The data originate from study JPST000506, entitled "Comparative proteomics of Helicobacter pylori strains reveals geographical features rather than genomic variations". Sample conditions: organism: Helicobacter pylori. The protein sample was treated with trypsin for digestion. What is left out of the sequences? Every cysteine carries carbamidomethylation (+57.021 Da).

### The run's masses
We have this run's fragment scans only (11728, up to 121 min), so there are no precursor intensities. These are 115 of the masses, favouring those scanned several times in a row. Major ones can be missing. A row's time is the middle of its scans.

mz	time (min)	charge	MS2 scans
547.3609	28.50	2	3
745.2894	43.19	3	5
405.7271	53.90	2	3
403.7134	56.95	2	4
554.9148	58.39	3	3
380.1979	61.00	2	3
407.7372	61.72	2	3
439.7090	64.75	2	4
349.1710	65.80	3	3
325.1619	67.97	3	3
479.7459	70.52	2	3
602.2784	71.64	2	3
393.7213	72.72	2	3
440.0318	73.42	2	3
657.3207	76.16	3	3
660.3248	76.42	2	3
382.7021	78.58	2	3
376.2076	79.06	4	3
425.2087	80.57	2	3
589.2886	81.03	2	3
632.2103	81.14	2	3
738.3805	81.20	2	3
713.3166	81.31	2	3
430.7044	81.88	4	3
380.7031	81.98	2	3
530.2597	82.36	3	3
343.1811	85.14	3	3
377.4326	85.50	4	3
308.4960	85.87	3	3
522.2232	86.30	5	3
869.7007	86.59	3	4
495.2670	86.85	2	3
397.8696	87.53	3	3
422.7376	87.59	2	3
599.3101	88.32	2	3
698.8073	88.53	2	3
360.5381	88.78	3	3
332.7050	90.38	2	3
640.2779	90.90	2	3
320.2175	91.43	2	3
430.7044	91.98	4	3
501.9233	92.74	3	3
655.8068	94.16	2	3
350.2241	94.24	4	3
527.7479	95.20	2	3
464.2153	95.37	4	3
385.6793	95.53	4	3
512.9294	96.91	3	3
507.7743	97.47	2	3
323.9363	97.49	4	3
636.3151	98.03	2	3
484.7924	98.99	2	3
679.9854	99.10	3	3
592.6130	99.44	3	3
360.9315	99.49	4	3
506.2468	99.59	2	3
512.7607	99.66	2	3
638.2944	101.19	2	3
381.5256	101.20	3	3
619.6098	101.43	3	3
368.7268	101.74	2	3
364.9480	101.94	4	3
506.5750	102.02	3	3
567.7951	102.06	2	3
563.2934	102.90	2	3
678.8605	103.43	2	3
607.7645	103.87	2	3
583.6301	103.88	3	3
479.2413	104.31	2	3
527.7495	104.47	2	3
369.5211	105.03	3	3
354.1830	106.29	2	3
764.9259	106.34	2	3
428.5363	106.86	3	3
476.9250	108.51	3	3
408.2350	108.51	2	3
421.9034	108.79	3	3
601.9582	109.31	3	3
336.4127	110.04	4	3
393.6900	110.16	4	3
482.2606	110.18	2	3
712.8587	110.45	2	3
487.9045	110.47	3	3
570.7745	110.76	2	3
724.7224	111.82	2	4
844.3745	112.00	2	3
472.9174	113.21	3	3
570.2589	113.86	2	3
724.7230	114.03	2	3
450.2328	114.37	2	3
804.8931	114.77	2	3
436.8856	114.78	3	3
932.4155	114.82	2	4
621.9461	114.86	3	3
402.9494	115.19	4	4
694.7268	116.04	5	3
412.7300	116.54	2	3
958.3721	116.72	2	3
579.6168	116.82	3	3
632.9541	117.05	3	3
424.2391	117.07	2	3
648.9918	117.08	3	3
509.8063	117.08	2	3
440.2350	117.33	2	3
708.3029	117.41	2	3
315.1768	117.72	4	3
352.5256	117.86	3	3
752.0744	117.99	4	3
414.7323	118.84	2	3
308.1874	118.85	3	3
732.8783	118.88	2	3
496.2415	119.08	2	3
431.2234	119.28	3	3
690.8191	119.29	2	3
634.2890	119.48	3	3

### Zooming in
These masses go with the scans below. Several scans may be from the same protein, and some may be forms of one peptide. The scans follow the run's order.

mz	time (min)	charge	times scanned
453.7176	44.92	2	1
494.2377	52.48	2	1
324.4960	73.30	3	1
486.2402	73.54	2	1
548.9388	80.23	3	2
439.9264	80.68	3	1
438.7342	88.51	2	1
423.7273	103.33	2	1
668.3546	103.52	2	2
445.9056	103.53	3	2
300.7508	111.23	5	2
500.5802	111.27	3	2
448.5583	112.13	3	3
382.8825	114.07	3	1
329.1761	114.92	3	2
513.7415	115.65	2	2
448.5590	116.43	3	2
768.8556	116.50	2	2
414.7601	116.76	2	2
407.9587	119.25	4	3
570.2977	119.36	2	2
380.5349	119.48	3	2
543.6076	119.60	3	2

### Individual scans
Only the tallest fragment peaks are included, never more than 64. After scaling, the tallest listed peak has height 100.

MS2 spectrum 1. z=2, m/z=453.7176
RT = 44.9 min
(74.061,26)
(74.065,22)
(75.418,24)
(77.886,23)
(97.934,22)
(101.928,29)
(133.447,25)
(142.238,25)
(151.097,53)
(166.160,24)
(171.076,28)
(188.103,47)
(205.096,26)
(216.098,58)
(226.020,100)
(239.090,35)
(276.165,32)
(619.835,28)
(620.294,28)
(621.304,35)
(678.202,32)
Proposed sequence: NTATNETR (prob. 90%)
Source protein: a variant or close relative of Thioredoxin reductase (trxB, P56431)
Peaks accounted for:
276.17	y2 +TR
620.29	y5 +TNE
216.10	b2 +NT
188.10	a2
74.06	immonium T

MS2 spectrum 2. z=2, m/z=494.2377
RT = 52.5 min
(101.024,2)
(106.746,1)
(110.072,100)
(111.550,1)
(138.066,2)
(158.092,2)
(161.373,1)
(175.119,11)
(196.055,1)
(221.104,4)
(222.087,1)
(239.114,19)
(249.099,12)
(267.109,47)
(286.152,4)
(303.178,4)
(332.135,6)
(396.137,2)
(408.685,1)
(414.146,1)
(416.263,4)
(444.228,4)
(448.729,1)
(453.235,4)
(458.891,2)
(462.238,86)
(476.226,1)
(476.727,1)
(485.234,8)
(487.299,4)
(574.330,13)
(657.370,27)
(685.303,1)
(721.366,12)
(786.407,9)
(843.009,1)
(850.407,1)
Proposed sequence: HEM[Oxidation]SAIQR (prob. 99%)
Source protein: a variant or close relative of Thioredoxin reductase (trxB, P56431)
Peaks accounted for:
175.12	y1 +R
303.18	y2 +Q
416.26	y3 +I
487.30	y4 +A
574.33	y5 +S
721.37	y6 +M[Oxidation]
850.41	y7 +E
267.11	b2 +HE
414.15	b3 +M[Oxidation]
685.30	b6 +SAI
158.09	y1-NH3
286.15	y2-NH3
657.37	y6-CH4SO
786.41	y7-CH4SO
249.10	b2-H2O
396.14	b3-H2O
239.11	a2
462.24	p-CH4SO^2+
485.23	p-H2O^2+
110.07	immonium H

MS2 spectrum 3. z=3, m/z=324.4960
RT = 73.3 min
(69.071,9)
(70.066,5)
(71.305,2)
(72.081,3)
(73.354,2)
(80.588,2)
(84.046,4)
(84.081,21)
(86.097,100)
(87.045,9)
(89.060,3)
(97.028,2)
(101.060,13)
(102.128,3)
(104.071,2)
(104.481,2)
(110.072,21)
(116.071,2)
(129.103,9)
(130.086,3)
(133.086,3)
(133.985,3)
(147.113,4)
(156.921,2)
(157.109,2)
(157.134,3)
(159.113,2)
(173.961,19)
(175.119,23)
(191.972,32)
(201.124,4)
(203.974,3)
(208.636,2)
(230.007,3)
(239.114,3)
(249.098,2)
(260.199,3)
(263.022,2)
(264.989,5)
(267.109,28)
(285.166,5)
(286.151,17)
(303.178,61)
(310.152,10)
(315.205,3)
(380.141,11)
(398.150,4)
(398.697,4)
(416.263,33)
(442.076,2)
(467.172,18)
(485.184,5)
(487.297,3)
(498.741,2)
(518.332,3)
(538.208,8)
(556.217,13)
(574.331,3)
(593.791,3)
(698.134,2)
Relative to scan 2, this peptide measures about 15.99 Da lighter. The peaks in common include scan 2's b2, y1, y2, y3, y4 and y5. Moved by the same mass: scan 2's b3 to 398.15.
Proposed sequence: HEMSAIQR (prob. 99%)
Source protein: a variant or close relative of Thioredoxin reductase (trxB, P56431)
Peaks accounted for:
175.12	y1 +R
303.18	y2 +Q
416.26	y3 +I
208.64	y3^2+
487.30	y4 +A
574.33	y5 +S
267.11	b2 +HE
398.15	b3 +M
485.18	b4 +S
556.22	b5 +A
157.11	y1-H2O
285.17	y2-H2O
286.15	y2-NH3
249.10	b2-H2O
380.14	b3-H2O
467.17	b4-H2O
538.21	b5-H2O
239.11	a2
84.05	immonium E-H2O
86.10	immonium L/I
110.07	immonium H

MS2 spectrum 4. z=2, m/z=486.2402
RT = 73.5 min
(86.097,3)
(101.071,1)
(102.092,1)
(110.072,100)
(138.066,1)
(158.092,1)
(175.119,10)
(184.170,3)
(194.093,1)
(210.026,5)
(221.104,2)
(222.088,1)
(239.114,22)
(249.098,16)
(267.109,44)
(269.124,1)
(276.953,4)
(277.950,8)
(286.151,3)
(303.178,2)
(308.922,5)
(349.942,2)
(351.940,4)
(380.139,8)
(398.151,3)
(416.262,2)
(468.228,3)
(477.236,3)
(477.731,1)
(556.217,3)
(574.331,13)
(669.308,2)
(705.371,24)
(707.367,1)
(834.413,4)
The same neutral mass as scan 3, at another charge and at about the same time. Shared peaks include scan 3's b2, b3, b5, y1, y2, y3 and y5.
Proposed sequence: HEMSAIQR (prob. 98%)
Source protein: a variant or close relative of Thioredoxin reductase (trxB, P56431)
Peaks accounted for:
175.12	y1 +R
303.18	y2 +Q
416.26	y3 +I
574.33	y5 +SA
705.37	y6 +M
834.41	y7 +E
267.11	b2 +HE
398.15	b3 +M
556.22	b5 +SA
669.31	b6 +I
158.09	y1-NH3
286.15	y2-NH3
249.10	b2-H2O
380.14	b3-H2O
239.11	a2
477.24	p-H2O^2+
477.73	p-NH3^2+
86.10	immonium L/I
101.07	immonium Q
110.07	immonium H

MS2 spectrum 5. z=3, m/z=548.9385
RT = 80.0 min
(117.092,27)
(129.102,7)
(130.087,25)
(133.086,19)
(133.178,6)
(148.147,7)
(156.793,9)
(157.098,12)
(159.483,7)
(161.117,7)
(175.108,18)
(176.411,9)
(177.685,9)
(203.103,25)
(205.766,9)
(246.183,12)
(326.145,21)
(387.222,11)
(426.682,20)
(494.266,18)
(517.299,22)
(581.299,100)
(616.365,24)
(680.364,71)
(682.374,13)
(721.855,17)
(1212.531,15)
Proposed sequence: TTHSSHSGGLVSTM[Oxidation]VK (prob. 90%)
Source protein: Neuraminyllactose-binding hemagglutinin (hpaA, Q48261)
Peaks accounted for:
246.18	y2 +VK
494.27	y4 +TM[Oxidation]
581.30	y5 +S
680.36	y6 +V
721.86	y14^2+
203.10	b2 +TT
326.15	b6^2+
426.68	b9^2+ +SGG
129.10	y1-H2O
130.09	y1-NH3
517.30	y5-CH4SO
616.37	y6-CH4SO
175.11	a2

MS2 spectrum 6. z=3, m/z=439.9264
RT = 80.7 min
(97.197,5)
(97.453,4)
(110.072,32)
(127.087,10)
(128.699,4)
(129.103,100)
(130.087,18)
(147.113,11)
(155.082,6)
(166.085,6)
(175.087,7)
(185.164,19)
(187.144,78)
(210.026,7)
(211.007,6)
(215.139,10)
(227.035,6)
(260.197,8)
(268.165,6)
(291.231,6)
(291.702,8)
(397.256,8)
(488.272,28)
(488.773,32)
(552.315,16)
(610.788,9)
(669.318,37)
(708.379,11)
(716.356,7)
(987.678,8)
Proposed sequence: no peptide assigned

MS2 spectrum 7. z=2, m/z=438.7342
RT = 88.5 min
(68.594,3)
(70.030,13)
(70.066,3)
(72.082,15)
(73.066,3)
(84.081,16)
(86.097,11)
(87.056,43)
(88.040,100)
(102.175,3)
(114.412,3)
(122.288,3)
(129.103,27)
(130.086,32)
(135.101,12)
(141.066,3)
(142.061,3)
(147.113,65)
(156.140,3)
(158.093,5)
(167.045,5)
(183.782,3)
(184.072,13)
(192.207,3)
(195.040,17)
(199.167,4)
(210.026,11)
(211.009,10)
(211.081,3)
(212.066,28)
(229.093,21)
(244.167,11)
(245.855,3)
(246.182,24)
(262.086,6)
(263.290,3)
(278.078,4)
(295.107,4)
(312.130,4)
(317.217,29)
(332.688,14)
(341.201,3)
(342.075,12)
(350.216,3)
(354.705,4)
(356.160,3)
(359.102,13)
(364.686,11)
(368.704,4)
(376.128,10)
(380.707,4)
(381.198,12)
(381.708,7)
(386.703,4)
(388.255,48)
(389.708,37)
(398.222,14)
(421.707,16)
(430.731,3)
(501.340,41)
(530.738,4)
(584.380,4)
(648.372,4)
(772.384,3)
Proposed sequence: NNM[Oxidation]LAAVK (prob. 99%)
Source protein: Trigger factor (tig, P56420)
Peaks accounted for:
147.11	y1 +K
246.18	y2 +V
317.22	y3 +A
388.26	y4 +A
501.34	y5 +L
648.37	y6 +M[Oxidation]
381.71	y7^2+ +N
229.09	b2 +NN
376.13	b3 +M[Oxidation]
129.10	y1-H2O
130.09	y1-NH3
584.38	y6-CH4SO
211.08	b2-H2O
212.07	b2-NH3
312.13	b3-CH4SO
359.10	b3-NH3
87.06	a1
262.09	internal NM[Oxidation]
72.08	immonium V
84.08	immonium K-NH3
86.10	immonium L/I

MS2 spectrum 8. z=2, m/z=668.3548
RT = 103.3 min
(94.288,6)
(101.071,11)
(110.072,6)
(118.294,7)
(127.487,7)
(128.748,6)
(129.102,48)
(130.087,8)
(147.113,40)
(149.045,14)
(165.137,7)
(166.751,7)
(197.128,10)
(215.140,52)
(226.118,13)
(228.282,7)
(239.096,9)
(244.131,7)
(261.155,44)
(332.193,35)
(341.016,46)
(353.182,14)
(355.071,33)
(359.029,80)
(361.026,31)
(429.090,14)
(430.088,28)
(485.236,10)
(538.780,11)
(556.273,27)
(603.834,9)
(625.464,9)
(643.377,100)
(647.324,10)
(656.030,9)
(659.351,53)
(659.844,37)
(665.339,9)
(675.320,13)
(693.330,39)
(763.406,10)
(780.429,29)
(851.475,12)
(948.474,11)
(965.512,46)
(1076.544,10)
Proposed sequence: ELQNAHPTLANK (prob. 99%)
Source protein: Thiaminase II (tenA, A0AAE7APS5)
Peaks accounted for:
147.11	y1 +K
261.16	y2 +N
332.19	y3 +A
643.38	y6 +PTL
780.43	y7 +H
851.48	y8 +A
965.51	y9 +N
603.83	y11^2+ +LQ
485.24	b4
556.27	b5 +A
693.33	b6 +H
129.10	y1-H2O
130.09	y1-NH3
244.13	y2-NH3
763.41	y7-NH3
1076.54	y10-NH3
538.78	y10-NH3^2+
353.18	b3-H2O
675.32	b6-H2O
215.14	a2
665.34	a6
659.35	p-H2O^2+
659.84	p-NH3^2+
101.07	immonium Q
110.07	immonium H

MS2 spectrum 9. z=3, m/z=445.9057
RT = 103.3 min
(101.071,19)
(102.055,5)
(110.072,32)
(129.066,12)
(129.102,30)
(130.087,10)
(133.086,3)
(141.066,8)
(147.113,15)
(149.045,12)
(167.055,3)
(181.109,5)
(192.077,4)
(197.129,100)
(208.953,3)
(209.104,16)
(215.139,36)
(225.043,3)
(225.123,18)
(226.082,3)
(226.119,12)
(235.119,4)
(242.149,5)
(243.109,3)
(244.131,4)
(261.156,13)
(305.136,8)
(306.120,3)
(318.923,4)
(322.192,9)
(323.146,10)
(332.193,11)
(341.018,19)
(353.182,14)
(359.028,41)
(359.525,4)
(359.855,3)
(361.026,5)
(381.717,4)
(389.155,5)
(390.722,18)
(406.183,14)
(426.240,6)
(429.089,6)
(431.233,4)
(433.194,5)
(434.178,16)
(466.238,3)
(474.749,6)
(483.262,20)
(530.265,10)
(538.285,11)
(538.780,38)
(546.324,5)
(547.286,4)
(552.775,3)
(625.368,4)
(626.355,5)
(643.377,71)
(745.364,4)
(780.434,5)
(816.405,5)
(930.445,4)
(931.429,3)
The same neutral mass as scan 8, at another charge and at about the same time. The peaks in common include scan 8's y1, y2, y3, y6 and y7.
Proposed sequence: ELQNAHPTLANK (prob. 99%)
Source protein: Thiaminase II (tenA, A0AAE7APS5)
Peaks accounted for:
147.11	y1 +K
261.16	y2 +N
332.19	y3 +A
546.32	y5 +TL
643.38	y6 +P
322.19	y6^2+
780.43	y7 +H
390.72	y7^2+
426.24	y8^2+ +A
483.26	y9^2+ +N
547.29	y10^2+ +Q
538.29	b10^2+
129.10	y1-H2O
130.09	y1-NH3
244.13	y2-NH3
625.37	y6-H2O
626.36	y6-NH3
381.72	y7-H2O^2+
474.75	y9-NH3^2+
538.78	y10-NH3^2+
225.12	b2-H2O
353.18	b3-H2O
102.06	a1
215.14	a2
181.11	internal AH-CO
209.10	internal AH
235.12	internal HP
242.15	internal LQ
243.11	internal QN
323.15	internal NAH
101.07	immonium Q
110.07	immonium H

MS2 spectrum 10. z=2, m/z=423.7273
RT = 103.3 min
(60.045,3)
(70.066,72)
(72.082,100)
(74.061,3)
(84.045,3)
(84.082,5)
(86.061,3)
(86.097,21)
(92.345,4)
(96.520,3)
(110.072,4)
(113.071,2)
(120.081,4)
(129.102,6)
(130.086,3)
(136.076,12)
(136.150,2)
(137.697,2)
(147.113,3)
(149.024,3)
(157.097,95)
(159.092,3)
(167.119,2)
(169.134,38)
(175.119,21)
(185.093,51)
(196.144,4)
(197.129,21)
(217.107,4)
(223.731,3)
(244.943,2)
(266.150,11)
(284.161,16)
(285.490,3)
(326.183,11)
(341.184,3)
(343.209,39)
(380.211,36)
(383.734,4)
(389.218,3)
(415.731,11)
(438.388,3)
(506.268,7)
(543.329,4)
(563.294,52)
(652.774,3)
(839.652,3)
Proposed sequence: SPVGYPAR (prob. 99%)
Source protein: 2-nitropropane dioxygenase (C2842_03950, A0A0B2E3F3)
Peaks accounted for:
175.12	y1 +R
343.21	y3 +PA
506.27	y4 +Y
563.29	y5 +G
380.21	y7^2+ +PV
185.09	b2 +SP
284.16	b3 +V
341.18	b4 +G
326.18	y3-NH3
266.15	b3-H2O
60.05	a1
157.10	a2
169.13	internal PV-CO
197.13	internal PV
70.07	immonium P
72.08	immonium V
136.08	immonium Y

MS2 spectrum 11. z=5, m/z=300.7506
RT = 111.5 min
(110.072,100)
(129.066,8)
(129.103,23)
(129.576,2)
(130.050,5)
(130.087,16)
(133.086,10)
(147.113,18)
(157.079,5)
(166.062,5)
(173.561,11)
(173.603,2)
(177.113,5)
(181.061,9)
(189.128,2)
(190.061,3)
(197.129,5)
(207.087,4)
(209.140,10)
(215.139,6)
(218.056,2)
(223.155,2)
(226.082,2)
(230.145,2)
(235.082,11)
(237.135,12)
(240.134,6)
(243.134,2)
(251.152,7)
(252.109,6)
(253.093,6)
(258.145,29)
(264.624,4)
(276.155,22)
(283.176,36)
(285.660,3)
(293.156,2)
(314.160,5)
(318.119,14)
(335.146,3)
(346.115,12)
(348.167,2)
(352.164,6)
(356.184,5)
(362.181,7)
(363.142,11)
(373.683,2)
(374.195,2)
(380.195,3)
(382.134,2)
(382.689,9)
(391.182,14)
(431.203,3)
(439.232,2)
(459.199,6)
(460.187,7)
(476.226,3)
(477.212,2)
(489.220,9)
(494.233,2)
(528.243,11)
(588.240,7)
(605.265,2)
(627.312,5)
Proposed sequence: ENHLEIHVHDEK (prob. 99%)
Source protein: Cytosol aminopeptidase (pepA, O25294)
Peaks accounted for:
147.11	y1 +K
276.16	y2 +E
391.18	y3 +D
528.24	y4 +H
264.62	y4^2+
627.31	y5 +V
314.16	y5^2+
382.69	y6^2+ +H
439.23	y7^2+ +I
293.16	y7^3+
494.23	b4
129.10	y1-H2O
130.09	y1-NH3
258.15	y2-H2O
129.58	y2-H2O^2+
373.68	y6-H2O^2+
226.08	b2-H2O
363.14	b3-H2O
476.23	b4-H2O
477.21	b4-NH3
605.27	b5-H2O
209.14	internal HV-CO
215.14	internal LE-CO
223.16	internal HL-CO
237.14	internal HV
243.13	internal LE
251.15	internal HL
252.11	internal NH
253.09	internal HD
352.16	internal VHD
362.18	internal HLE-H2O
374.20	internal HVH
380.20	internal HLE
382.13	internal HDE
489.22	internal HVHD
110.07	immonium H

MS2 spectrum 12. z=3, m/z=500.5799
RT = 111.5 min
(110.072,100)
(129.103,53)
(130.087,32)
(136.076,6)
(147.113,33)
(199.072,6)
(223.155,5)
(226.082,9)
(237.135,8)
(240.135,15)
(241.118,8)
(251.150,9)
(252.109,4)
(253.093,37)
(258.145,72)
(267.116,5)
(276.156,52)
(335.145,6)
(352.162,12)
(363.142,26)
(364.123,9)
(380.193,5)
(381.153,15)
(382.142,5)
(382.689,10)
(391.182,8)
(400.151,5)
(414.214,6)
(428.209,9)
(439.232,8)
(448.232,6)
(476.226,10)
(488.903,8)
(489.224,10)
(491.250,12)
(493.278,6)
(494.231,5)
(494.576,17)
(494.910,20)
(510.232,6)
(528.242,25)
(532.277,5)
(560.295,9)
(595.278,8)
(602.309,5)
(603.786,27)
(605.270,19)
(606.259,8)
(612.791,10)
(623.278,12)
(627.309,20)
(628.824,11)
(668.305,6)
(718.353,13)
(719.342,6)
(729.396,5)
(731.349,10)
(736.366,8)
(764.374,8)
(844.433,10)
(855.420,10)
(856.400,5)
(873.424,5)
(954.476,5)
Same neutral mass as scan 11, in a different charge state and at about the same time. The peaks in common include that scan's b4, y1, y2, y3, y4, y5, y6^2+ and y7^2+.
Proposed sequence: ENHLEIHVHDEK (prob. 99%)
Source protein: Cytosol aminopeptidase (pepA, O25294)
Peaks accounted for:
147.11	y1 +K
276.16	y2 +E
391.18	y3 +D
528.24	y4 +H
627.31	y5 +V
764.37	y6 +H
382.69	y6^2+
439.23	y7^2+ +I
560.30	y9^2+ +LE
628.82	y10^2+ +H
381.15	b3 +ENH
494.23	b4 +L
623.28	b5 +E
736.37	b6 +I
873.42	b7 +H
612.79	b10^2+ +VHD
129.10	y1-H2O
130.09	y1-NH3
258.15	y2-H2O
510.23	y4-H2O
226.08	b2-H2O
363.14	b3-H2O
364.12	b3-NH3
476.23	b4-H2O
605.27	b5-H2O
606.26	b5-NH3
718.35	b6-H2O
719.34	b6-NH3
855.42	b7-H2O
856.40	b7-NH3
428.21	b7-H2O^2+
954.48	b8-H2O
603.79	b10-H2O^2+
668.31	b11-H2O^2+
494.58	p-H2O^3+
494.91	p-NH3^3+
223.16	internal HL-CO
237.14	internal HV
251.15	internal HL
252.11	internal NH
253.09	internal HD
352.16	internal VHD
380.19	internal HLE
489.22	internal HVHD
493.28	internal HLEI
110.07	immonium H

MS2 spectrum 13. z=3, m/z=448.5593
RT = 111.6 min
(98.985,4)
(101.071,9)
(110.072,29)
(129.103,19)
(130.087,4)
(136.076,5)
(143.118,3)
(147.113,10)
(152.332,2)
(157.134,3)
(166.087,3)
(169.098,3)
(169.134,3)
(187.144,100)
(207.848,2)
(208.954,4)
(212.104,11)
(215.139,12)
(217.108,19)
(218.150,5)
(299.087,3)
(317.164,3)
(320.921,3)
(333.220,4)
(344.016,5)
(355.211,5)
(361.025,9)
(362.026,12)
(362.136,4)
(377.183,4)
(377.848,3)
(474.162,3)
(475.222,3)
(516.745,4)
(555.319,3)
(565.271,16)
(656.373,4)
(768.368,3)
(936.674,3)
Proposed sequence: TLPNM[Oxidation]DTSLHAK (prob. 99%)
Source protein: Iron-sulfur cluster-binding protein (DD776_01115, A0A438W3E0)
Peaks accounted for:
147.11	y1 +K
218.15	y2 +A
355.21	y3 +H
555.32	y5 +SL
656.37	y6 +T
516.75	y9^2+ +NM[Oxidation]D
565.27	y10^2+ +P
377.18	y10^3+
215.14	b2 +TL
129.10	y1-H2O
130.09	y1-NH3
187.14	a2
212.10	internal PN
474.16	internal PNM[Oxidation]D
110.07	immonium H

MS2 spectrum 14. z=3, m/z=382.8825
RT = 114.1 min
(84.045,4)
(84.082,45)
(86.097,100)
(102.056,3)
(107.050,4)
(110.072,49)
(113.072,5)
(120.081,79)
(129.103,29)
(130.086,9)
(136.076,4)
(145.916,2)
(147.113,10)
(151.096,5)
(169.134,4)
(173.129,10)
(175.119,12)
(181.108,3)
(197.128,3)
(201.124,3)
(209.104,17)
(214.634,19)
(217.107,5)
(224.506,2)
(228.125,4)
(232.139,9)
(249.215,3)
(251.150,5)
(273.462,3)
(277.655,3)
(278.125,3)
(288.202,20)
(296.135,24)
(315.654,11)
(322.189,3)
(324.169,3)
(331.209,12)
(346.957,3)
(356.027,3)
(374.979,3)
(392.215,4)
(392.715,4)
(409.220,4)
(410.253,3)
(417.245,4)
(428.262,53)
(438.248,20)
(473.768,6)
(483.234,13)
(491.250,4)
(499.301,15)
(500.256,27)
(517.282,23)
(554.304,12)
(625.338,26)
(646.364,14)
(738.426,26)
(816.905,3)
Proposed sequence: ISAHLAHEIR (prob. 99%)
Source protein: Sensor histidine kinase FlgS (flgS, O25026)
Peaks accounted for:
175.12	y1 +R
288.20	y2 +I
417.25	y3 +E
554.30	y4 +H
277.66	y4^2+
625.34	y5 +A
738.43	y6 +L
438.25	y7^2+ +H
473.77	y8^2+ +A
517.28	y9^2+ +S
201.12	b2 +IS
409.22	b4 +AH
173.13	a2
278.13	internal SAH-H2O
296.14	internal SAH
322.19	internal AHL
84.05	immonium E-H2O
86.10	immonium L/I
102.06	immonium E
110.07	immonium H

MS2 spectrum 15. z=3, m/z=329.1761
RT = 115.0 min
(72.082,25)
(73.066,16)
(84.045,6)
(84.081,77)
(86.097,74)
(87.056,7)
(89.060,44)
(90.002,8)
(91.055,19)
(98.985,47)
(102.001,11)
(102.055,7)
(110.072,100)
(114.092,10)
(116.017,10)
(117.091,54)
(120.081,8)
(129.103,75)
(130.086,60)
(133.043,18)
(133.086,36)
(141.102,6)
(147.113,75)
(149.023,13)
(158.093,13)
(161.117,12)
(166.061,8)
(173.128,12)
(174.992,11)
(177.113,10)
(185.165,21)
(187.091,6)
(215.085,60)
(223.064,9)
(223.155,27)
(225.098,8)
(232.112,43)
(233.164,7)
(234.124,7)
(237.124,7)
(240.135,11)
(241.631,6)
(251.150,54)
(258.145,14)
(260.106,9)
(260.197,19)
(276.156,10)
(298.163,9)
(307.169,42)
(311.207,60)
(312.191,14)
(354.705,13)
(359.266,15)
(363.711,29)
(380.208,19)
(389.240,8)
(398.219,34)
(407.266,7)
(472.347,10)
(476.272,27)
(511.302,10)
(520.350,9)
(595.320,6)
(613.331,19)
Proposed sequence: CVIHSLEK (prob. 99%)
Source protein: Phenylalanine--tRNA ligase beta subunit (pheT, Q9ZKF8)
Peaks accounted for:
147.11	y1 +K
276.16	y2 +E
389.24	y3 +L
476.27	y4 +S
613.33	y5 +H
307.17	y5^2+
363.71	y6^2+ +I
260.11	b2 +CV
129.10	y1-H2O
130.09	y1-NH3
258.15	y2-H2O
595.32	y5-H2O
298.16	y5-H2O^2+
354.71	y6-H2O^2+
133.04	a1
232.11	a2
72.08	immonium V
84.05	immonium E-H2O
84.08	immonium K-NH3
86.10	immonium L/I
102.06	immonium E
110.07	immonium H

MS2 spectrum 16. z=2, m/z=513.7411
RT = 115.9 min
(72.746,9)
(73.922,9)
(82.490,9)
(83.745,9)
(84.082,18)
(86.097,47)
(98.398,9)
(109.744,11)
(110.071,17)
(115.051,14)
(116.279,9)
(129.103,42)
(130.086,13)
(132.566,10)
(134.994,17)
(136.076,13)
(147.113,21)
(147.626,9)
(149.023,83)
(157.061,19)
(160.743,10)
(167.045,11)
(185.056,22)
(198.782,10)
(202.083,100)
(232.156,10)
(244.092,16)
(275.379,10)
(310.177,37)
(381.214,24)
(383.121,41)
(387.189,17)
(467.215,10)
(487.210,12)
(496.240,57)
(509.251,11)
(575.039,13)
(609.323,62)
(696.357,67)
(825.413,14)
Proposed sequence: SNESIDAYK (prob. 99%)
Source protein: Tol-Pal system protein TolB (tolB, O25751)
Peaks accounted for:
147.11	y1 +K
310.18	y2 +Y
381.21	y3 +A
496.24	y4 +D
609.32	y5 +I
696.36	y6 +S
202.08	b2 +SN
129.10	y1-H2O
130.09	y1-NH3
185.06	b2-NH3
244.09	internal NE
387.19	internal SIDA
84.08	immonium K-NH3
86.10	immonium L/I
136.08	immonium Y

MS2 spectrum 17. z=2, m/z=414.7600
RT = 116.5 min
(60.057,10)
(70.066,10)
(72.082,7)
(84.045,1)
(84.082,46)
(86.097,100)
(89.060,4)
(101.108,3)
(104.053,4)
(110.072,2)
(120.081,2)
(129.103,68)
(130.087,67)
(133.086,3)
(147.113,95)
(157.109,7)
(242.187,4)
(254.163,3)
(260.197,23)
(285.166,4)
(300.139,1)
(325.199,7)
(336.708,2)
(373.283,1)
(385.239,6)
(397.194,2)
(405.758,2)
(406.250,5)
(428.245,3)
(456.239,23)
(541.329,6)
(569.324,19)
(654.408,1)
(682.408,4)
Proposed sequence: RPAMLLK (prob. 99%)
Source protein: Phenylalanine--tRNA ligase beta subunit (pheT, Q9ZKF8)
Peaks accounted for:
147.11	y1 +K
260.20	y2 +L
373.28	y3 +L
336.71	y6^2+ +PAM
254.16	b2 +RP
325.20	b3 +A
456.24	b4 +M
569.32	b5 +L
285.17	b5^2+
682.41	b6 +L
129.10	y1-H2O
130.09	y1-NH3
242.19	y2-H2O
428.25	a4
541.33	a5
405.76	p-H2O^2+
406.25	p-NH3^2+
300.14	internal PAM
70.07	immonium P
84.08	immonium K-NH3
86.10	immonium L/I
101.11	immonium K
104.05	immonium M

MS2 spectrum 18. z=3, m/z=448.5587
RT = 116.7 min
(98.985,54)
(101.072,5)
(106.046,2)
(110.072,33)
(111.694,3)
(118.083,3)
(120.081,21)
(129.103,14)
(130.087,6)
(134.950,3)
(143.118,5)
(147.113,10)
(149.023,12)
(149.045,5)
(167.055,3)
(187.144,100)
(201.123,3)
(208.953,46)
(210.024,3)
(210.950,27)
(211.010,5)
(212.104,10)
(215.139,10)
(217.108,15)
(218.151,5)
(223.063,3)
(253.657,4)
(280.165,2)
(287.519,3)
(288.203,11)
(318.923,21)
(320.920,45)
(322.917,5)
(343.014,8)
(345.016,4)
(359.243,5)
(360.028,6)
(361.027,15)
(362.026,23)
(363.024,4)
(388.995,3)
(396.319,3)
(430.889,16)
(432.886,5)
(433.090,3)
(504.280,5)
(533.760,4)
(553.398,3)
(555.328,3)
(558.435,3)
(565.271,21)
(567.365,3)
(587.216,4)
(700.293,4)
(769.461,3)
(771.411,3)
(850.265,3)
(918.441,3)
The same precursor as scan 13, but 5 min later. Shared peaks include scan 13's b2, y1, y2, y5 and y10^2+.
Proposed sequence: TLPNM[Oxidation]DTSLHAK (prob. 99%)
Source protein: Iron-sulfur cluster-binding protein (DD776_01115, A0A438W3E0)
Peaks accounted for:
147.11	y1 +K
218.15	y2 +A
555.33	y5 +SLH
771.41	y7 +DT
918.44	y8 +M[Oxidation]
565.27	y10^2+ +PN
215.14	b2 +TL
129.10	y1-H2O
130.09	y1-NH3
201.12	y2-NH3
187.14	a2
110.07	immonium H

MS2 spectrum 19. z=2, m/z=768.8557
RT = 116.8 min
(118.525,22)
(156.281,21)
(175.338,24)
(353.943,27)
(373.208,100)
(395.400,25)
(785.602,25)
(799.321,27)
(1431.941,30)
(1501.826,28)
Proposed sequence: VQTM[Oxidation]M[Oxidation]QDLANPEK (prob. 60%)
Source protein: Translation initiation factor IF-3 (infC, P55973), if the peptide is right
Peaks accounted for:
373.21	y3 +PEK

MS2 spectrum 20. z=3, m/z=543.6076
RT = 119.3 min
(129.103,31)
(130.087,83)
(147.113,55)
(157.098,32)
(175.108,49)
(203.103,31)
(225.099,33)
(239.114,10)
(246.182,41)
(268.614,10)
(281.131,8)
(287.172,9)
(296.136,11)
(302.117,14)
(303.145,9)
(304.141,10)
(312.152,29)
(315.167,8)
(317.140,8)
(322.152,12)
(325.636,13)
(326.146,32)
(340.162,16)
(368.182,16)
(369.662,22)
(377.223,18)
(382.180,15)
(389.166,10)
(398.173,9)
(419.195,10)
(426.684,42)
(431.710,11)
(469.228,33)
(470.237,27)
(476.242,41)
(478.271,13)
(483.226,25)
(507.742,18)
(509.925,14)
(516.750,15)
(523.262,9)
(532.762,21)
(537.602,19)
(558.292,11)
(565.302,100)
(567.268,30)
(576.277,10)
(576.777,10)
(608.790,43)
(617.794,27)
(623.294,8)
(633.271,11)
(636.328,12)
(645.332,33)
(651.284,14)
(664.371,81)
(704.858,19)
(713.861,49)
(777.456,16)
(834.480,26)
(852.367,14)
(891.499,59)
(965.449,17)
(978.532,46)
Against scan 5, this peptide measures about 15.99 Da lighter. The peaks in common include that scan's b2, b6^2+, b9^2+ and y2. Moved by the same mass, divided by the ion's charge: that scan's y4 to 478.27, y5 to 565.30, y6 to 664.37, y14^2+ to 713.86.
Proposed sequence: TTHSSHSGGLVSTMVK (prob. 99%)
Source protein: Neuraminyllactose-binding hemagglutinin (hpaA, Q48261)
Peaks accounted for:
147.11	y1 +K
246.18	y2 +V
377.22	y3 +M
478.27	y4 +T
565.30	y5 +S
664.37	y6 +V
777.46	y7 +L
834.48	y8 +G
891.50	y9 +G
978.53	y10 +S
645.33	y13^2+ +SSH
713.86	y14^2+ +H
476.24	y14^3+
509.93	y15^3+ +T
203.10	b2 +TT
340.16	b3 +H
651.28	b6 +SSH
326.15	b6^2+
369.66	b7^2+ +S
398.17	b8^2+ +G
852.37	b9 +G
426.68	b9^2+
965.45	b10 +L
483.23	b10^2+
532.76	b11^2+ +V
576.28	b12^2+ +S
129.10	y1-H2O
130.09	y1-NH3
636.33	y13-H2O^2+
704.86	y14-H2O^2+
322.15	b3-H2O
633.27	b6-H2O
317.14	b6-H2O^2+
389.17	b8-H2O^2+
567.27	b12-H2O^2+
617.79	b13-H2O^2+
175.11	a2
623.29	a6
537.60	p-H2O^3+
225.10	internal HS
239.11	internal TH
315.17	internal SGGL
419.20	internal VSTM
576.78	b12^2+ 13C

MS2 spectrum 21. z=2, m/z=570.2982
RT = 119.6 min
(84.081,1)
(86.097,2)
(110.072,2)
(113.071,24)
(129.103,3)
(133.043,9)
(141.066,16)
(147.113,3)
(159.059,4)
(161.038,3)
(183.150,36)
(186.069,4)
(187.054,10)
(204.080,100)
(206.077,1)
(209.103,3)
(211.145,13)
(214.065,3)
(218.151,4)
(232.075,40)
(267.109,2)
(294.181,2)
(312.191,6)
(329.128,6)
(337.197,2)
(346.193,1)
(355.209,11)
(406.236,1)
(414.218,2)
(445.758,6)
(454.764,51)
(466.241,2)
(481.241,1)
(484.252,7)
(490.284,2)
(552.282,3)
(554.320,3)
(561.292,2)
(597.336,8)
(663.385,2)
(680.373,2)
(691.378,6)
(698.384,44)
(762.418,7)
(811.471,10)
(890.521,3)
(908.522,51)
Proposed sequence: CAPITLEHAK (prob. 99%)
Source protein: Thioredoxin reductase (trxB, P56431)
Peaks accounted for:
147.11	y1 +K
218.15	y2 +A
355.21	y3 +H
484.25	y4 +E
597.34	y5 +L
698.38	y6 +T
811.47	y7 +I
406.24	y7^2+
908.52	y8 +P
454.76	y8^2+
490.28	y9^2+ +A
232.08	b2 +CA
329.13	b3 +P
129.10	y1-H2O
337.20	y3-H2O
466.24	y4-H2O
680.37	y6-H2O
445.76	y8-H2O^2+
214.07	b2-H2O
133.04	a1
204.08	a2
561.29	p-H2O^2+
183.15	internal PI-CO
209.10	internal HA
211.15	internal PI
267.11	internal EH
294.18	internal PIT-H2O
312.19	internal PIT
481.24	internal TLEH
554.32	internal PITLE
691.38	internal PITLEH
84.08	immonium K-NH3
86.10	immonium L/I
110.07	immonium H

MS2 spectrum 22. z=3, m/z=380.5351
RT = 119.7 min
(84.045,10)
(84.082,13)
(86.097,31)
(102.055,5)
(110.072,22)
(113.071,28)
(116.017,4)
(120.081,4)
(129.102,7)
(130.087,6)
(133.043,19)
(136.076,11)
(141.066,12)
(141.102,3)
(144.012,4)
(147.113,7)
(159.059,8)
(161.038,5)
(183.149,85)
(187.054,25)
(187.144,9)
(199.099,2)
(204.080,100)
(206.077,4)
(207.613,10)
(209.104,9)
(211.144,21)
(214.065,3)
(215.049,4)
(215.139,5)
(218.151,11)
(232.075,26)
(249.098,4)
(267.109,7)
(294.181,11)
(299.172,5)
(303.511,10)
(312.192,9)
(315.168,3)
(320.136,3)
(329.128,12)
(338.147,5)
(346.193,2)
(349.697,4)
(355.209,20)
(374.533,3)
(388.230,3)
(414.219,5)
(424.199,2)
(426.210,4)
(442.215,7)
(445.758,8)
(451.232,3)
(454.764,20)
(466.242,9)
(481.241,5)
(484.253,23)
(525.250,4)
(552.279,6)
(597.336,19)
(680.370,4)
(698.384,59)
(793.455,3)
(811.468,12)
The same neutral mass as scan 21, in a different charge state and at about the same time. Recurring here: that scan's y1, y2, y3, y4, y5, y6, y7 and y8^2+.
Proposed sequence: CAPITLEHAK (prob. 99%)
Source protein: Thioredoxin reductase (trxB, P56431)
Peaks accounted for:
147.11	y1 +K
218.15	y2 +A
355.21	y3 +H
484.25	y4 +E
597.34	y5 +L
299.17	y5^2+
698.38	y6 +T
349.70	y6^2+
811.47	y7 +I
454.76	y8^2+ +P
303.51	y8^3+
232.08	b2 +CA
329.13	b3 +P
442.22	b4 +I
129.10	y1-H2O
130.09	y1-NH3
466.24	y4-H2O
680.37	y6-H2O
793.46	y7-H2O
445.76	y8-H2O^2+
214.07	b2-H2O
424.20	b4-H2O
525.25	b5-H2O
133.04	a1
204.08	a2
414.22	a4
374.53	p-H2O^3+
183.15	internal PI-CO
187.14	internal IT-CO
209.10	internal HA
211.14	internal PI
215.14	internal IT
249.10	internal EH-H2O
267.11	internal EH
294.18	internal PIT-H2O
312.19	internal PIT
320.14	internal EHA-H2O
338.15	internal EHA
451.23	internal LEHA
481.24	internal TLEH
84.05	immonium E-H2O
84.08	immonium K-NH3
86.10	immonium L/I
102.06	immonium E
110.07	immonium H

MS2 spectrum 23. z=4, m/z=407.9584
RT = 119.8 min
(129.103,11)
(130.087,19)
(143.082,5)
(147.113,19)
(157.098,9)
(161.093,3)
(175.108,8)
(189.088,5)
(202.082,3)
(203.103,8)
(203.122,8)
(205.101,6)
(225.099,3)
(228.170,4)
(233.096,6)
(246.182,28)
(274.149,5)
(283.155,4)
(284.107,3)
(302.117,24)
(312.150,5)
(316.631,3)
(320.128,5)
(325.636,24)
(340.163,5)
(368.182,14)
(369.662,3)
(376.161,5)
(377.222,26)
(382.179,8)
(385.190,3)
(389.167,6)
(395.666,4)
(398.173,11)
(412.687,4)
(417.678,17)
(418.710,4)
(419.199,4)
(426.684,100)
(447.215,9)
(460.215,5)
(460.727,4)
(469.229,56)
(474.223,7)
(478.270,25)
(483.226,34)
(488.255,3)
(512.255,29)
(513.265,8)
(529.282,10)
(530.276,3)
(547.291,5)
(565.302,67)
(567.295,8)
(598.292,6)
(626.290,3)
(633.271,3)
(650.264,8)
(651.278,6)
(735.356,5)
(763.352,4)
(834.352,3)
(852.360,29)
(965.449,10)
The same neutral mass as scan 20, at another charge and at about the same time. Recurring here: that scan's b9^2+, b10, b10^2+, y1, y2, y3, y4 and y5.
Proposed sequence: TTHSSHSGGLVSTMVK (prob. 99%)
Source protein: Neuraminyllactose-binding hemagglutinin (hpaA, Q48261)
Peaks accounted for:
147.11	y1 +K
246.18	y2 +V
377.22	y3 +M
478.27	y4 +T
565.30	y5 +S
283.16	y5^2+
203.10	b2 +TT
340.16	b3 +H
369.66	b7^2+
398.17	b8^2+ +G
852.36	b9 +G
426.68	b9^2+
965.45	b10 +L
483.23	b10^2+
129.10	y1-H2O
130.09	y1-NH3
228.17	y2-H2O
547.29	y5-H2O
274.15	y5-H2O^2+
633.27	b6-H2O
389.17	b8-H2O^2+
834.35	b9-H2O
417.68	b9-H2O^2+
474.22	b10-H2O^2+
175.11	a2
161.09	internal ST-CO
189.09	internal ST
202.08	internal SGG
205.10	internal TM-CO
225.10	internal HS
233.10	internal TM
302.12	internal STM-H2O
320.13	internal STM
419.20	internal VSTM

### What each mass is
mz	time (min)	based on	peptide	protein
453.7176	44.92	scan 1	NTATNETR	a variant or close relative of trxB
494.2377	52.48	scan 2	HEM[Oxidation]SAIQR	a variant or close relative of trxB
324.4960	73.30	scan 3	HEMSAIQR	a variant or close relative of trxB
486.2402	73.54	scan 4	HEMSAIQR	a variant or close relative of trxB
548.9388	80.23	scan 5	TTHSSHSGGLVSTM[Oxidation]VK	hpaA
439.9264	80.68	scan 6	unknown	-
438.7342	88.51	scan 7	NNM[Oxidation]LAAVK	tig
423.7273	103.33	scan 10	SPVGYPAR	2-nitropropane dioxygenase (A0A0B2E3F3)
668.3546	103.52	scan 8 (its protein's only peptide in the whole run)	ELQNAHPTLANK	tenA (rests on one peptide)
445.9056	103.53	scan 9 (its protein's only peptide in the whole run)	ELQNAHPTLANK	tenA (rests on one peptide)
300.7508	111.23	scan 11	ENHLEIHVHDEK	pepA
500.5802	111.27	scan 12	ENHLEIHVHDEK	pepA
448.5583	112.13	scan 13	TLPNM[Oxidation]DTSLHAK	Iron-sulfur cluster-binding protein (A0A438W3E0)
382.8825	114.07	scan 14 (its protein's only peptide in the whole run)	ISAHLAHEIR	flgS (rests on one peptide)
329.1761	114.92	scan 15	CVIHSLEK	pheT
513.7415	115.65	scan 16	SNESIDAYK	tolB
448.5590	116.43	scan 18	TLPNM[Oxidation]DTSLHAK	Iron-sulfur cluster-binding protein (A0A438W3E0)
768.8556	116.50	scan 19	VQTM[Oxidation]M[Oxidation]QDLANPEK (uncertain)	infC, if the peptide is right
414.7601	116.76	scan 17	RPAMLLK	pheT
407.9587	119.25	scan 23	TTHSSHSGGLVSTMVK	hpaA
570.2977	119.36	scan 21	CAPITLEHAK	trxB
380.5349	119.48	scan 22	CAPITLEHAK	trxB
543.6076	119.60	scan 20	TTHSSHSGGLVSTMVK	hpaA

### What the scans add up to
- Scans 1, 2, 3, 4, 21 and 22: 3 peptides of Thioredoxin reductase (trxB, P56431) or of its close relatives.
- Scans 15 and 17: 2 peptides of Phenylalanine--tRNA ligase beta subunit (pheT, Q9ZKF8). These scans cover residues 664-670 and 729-736 of its 764 residues.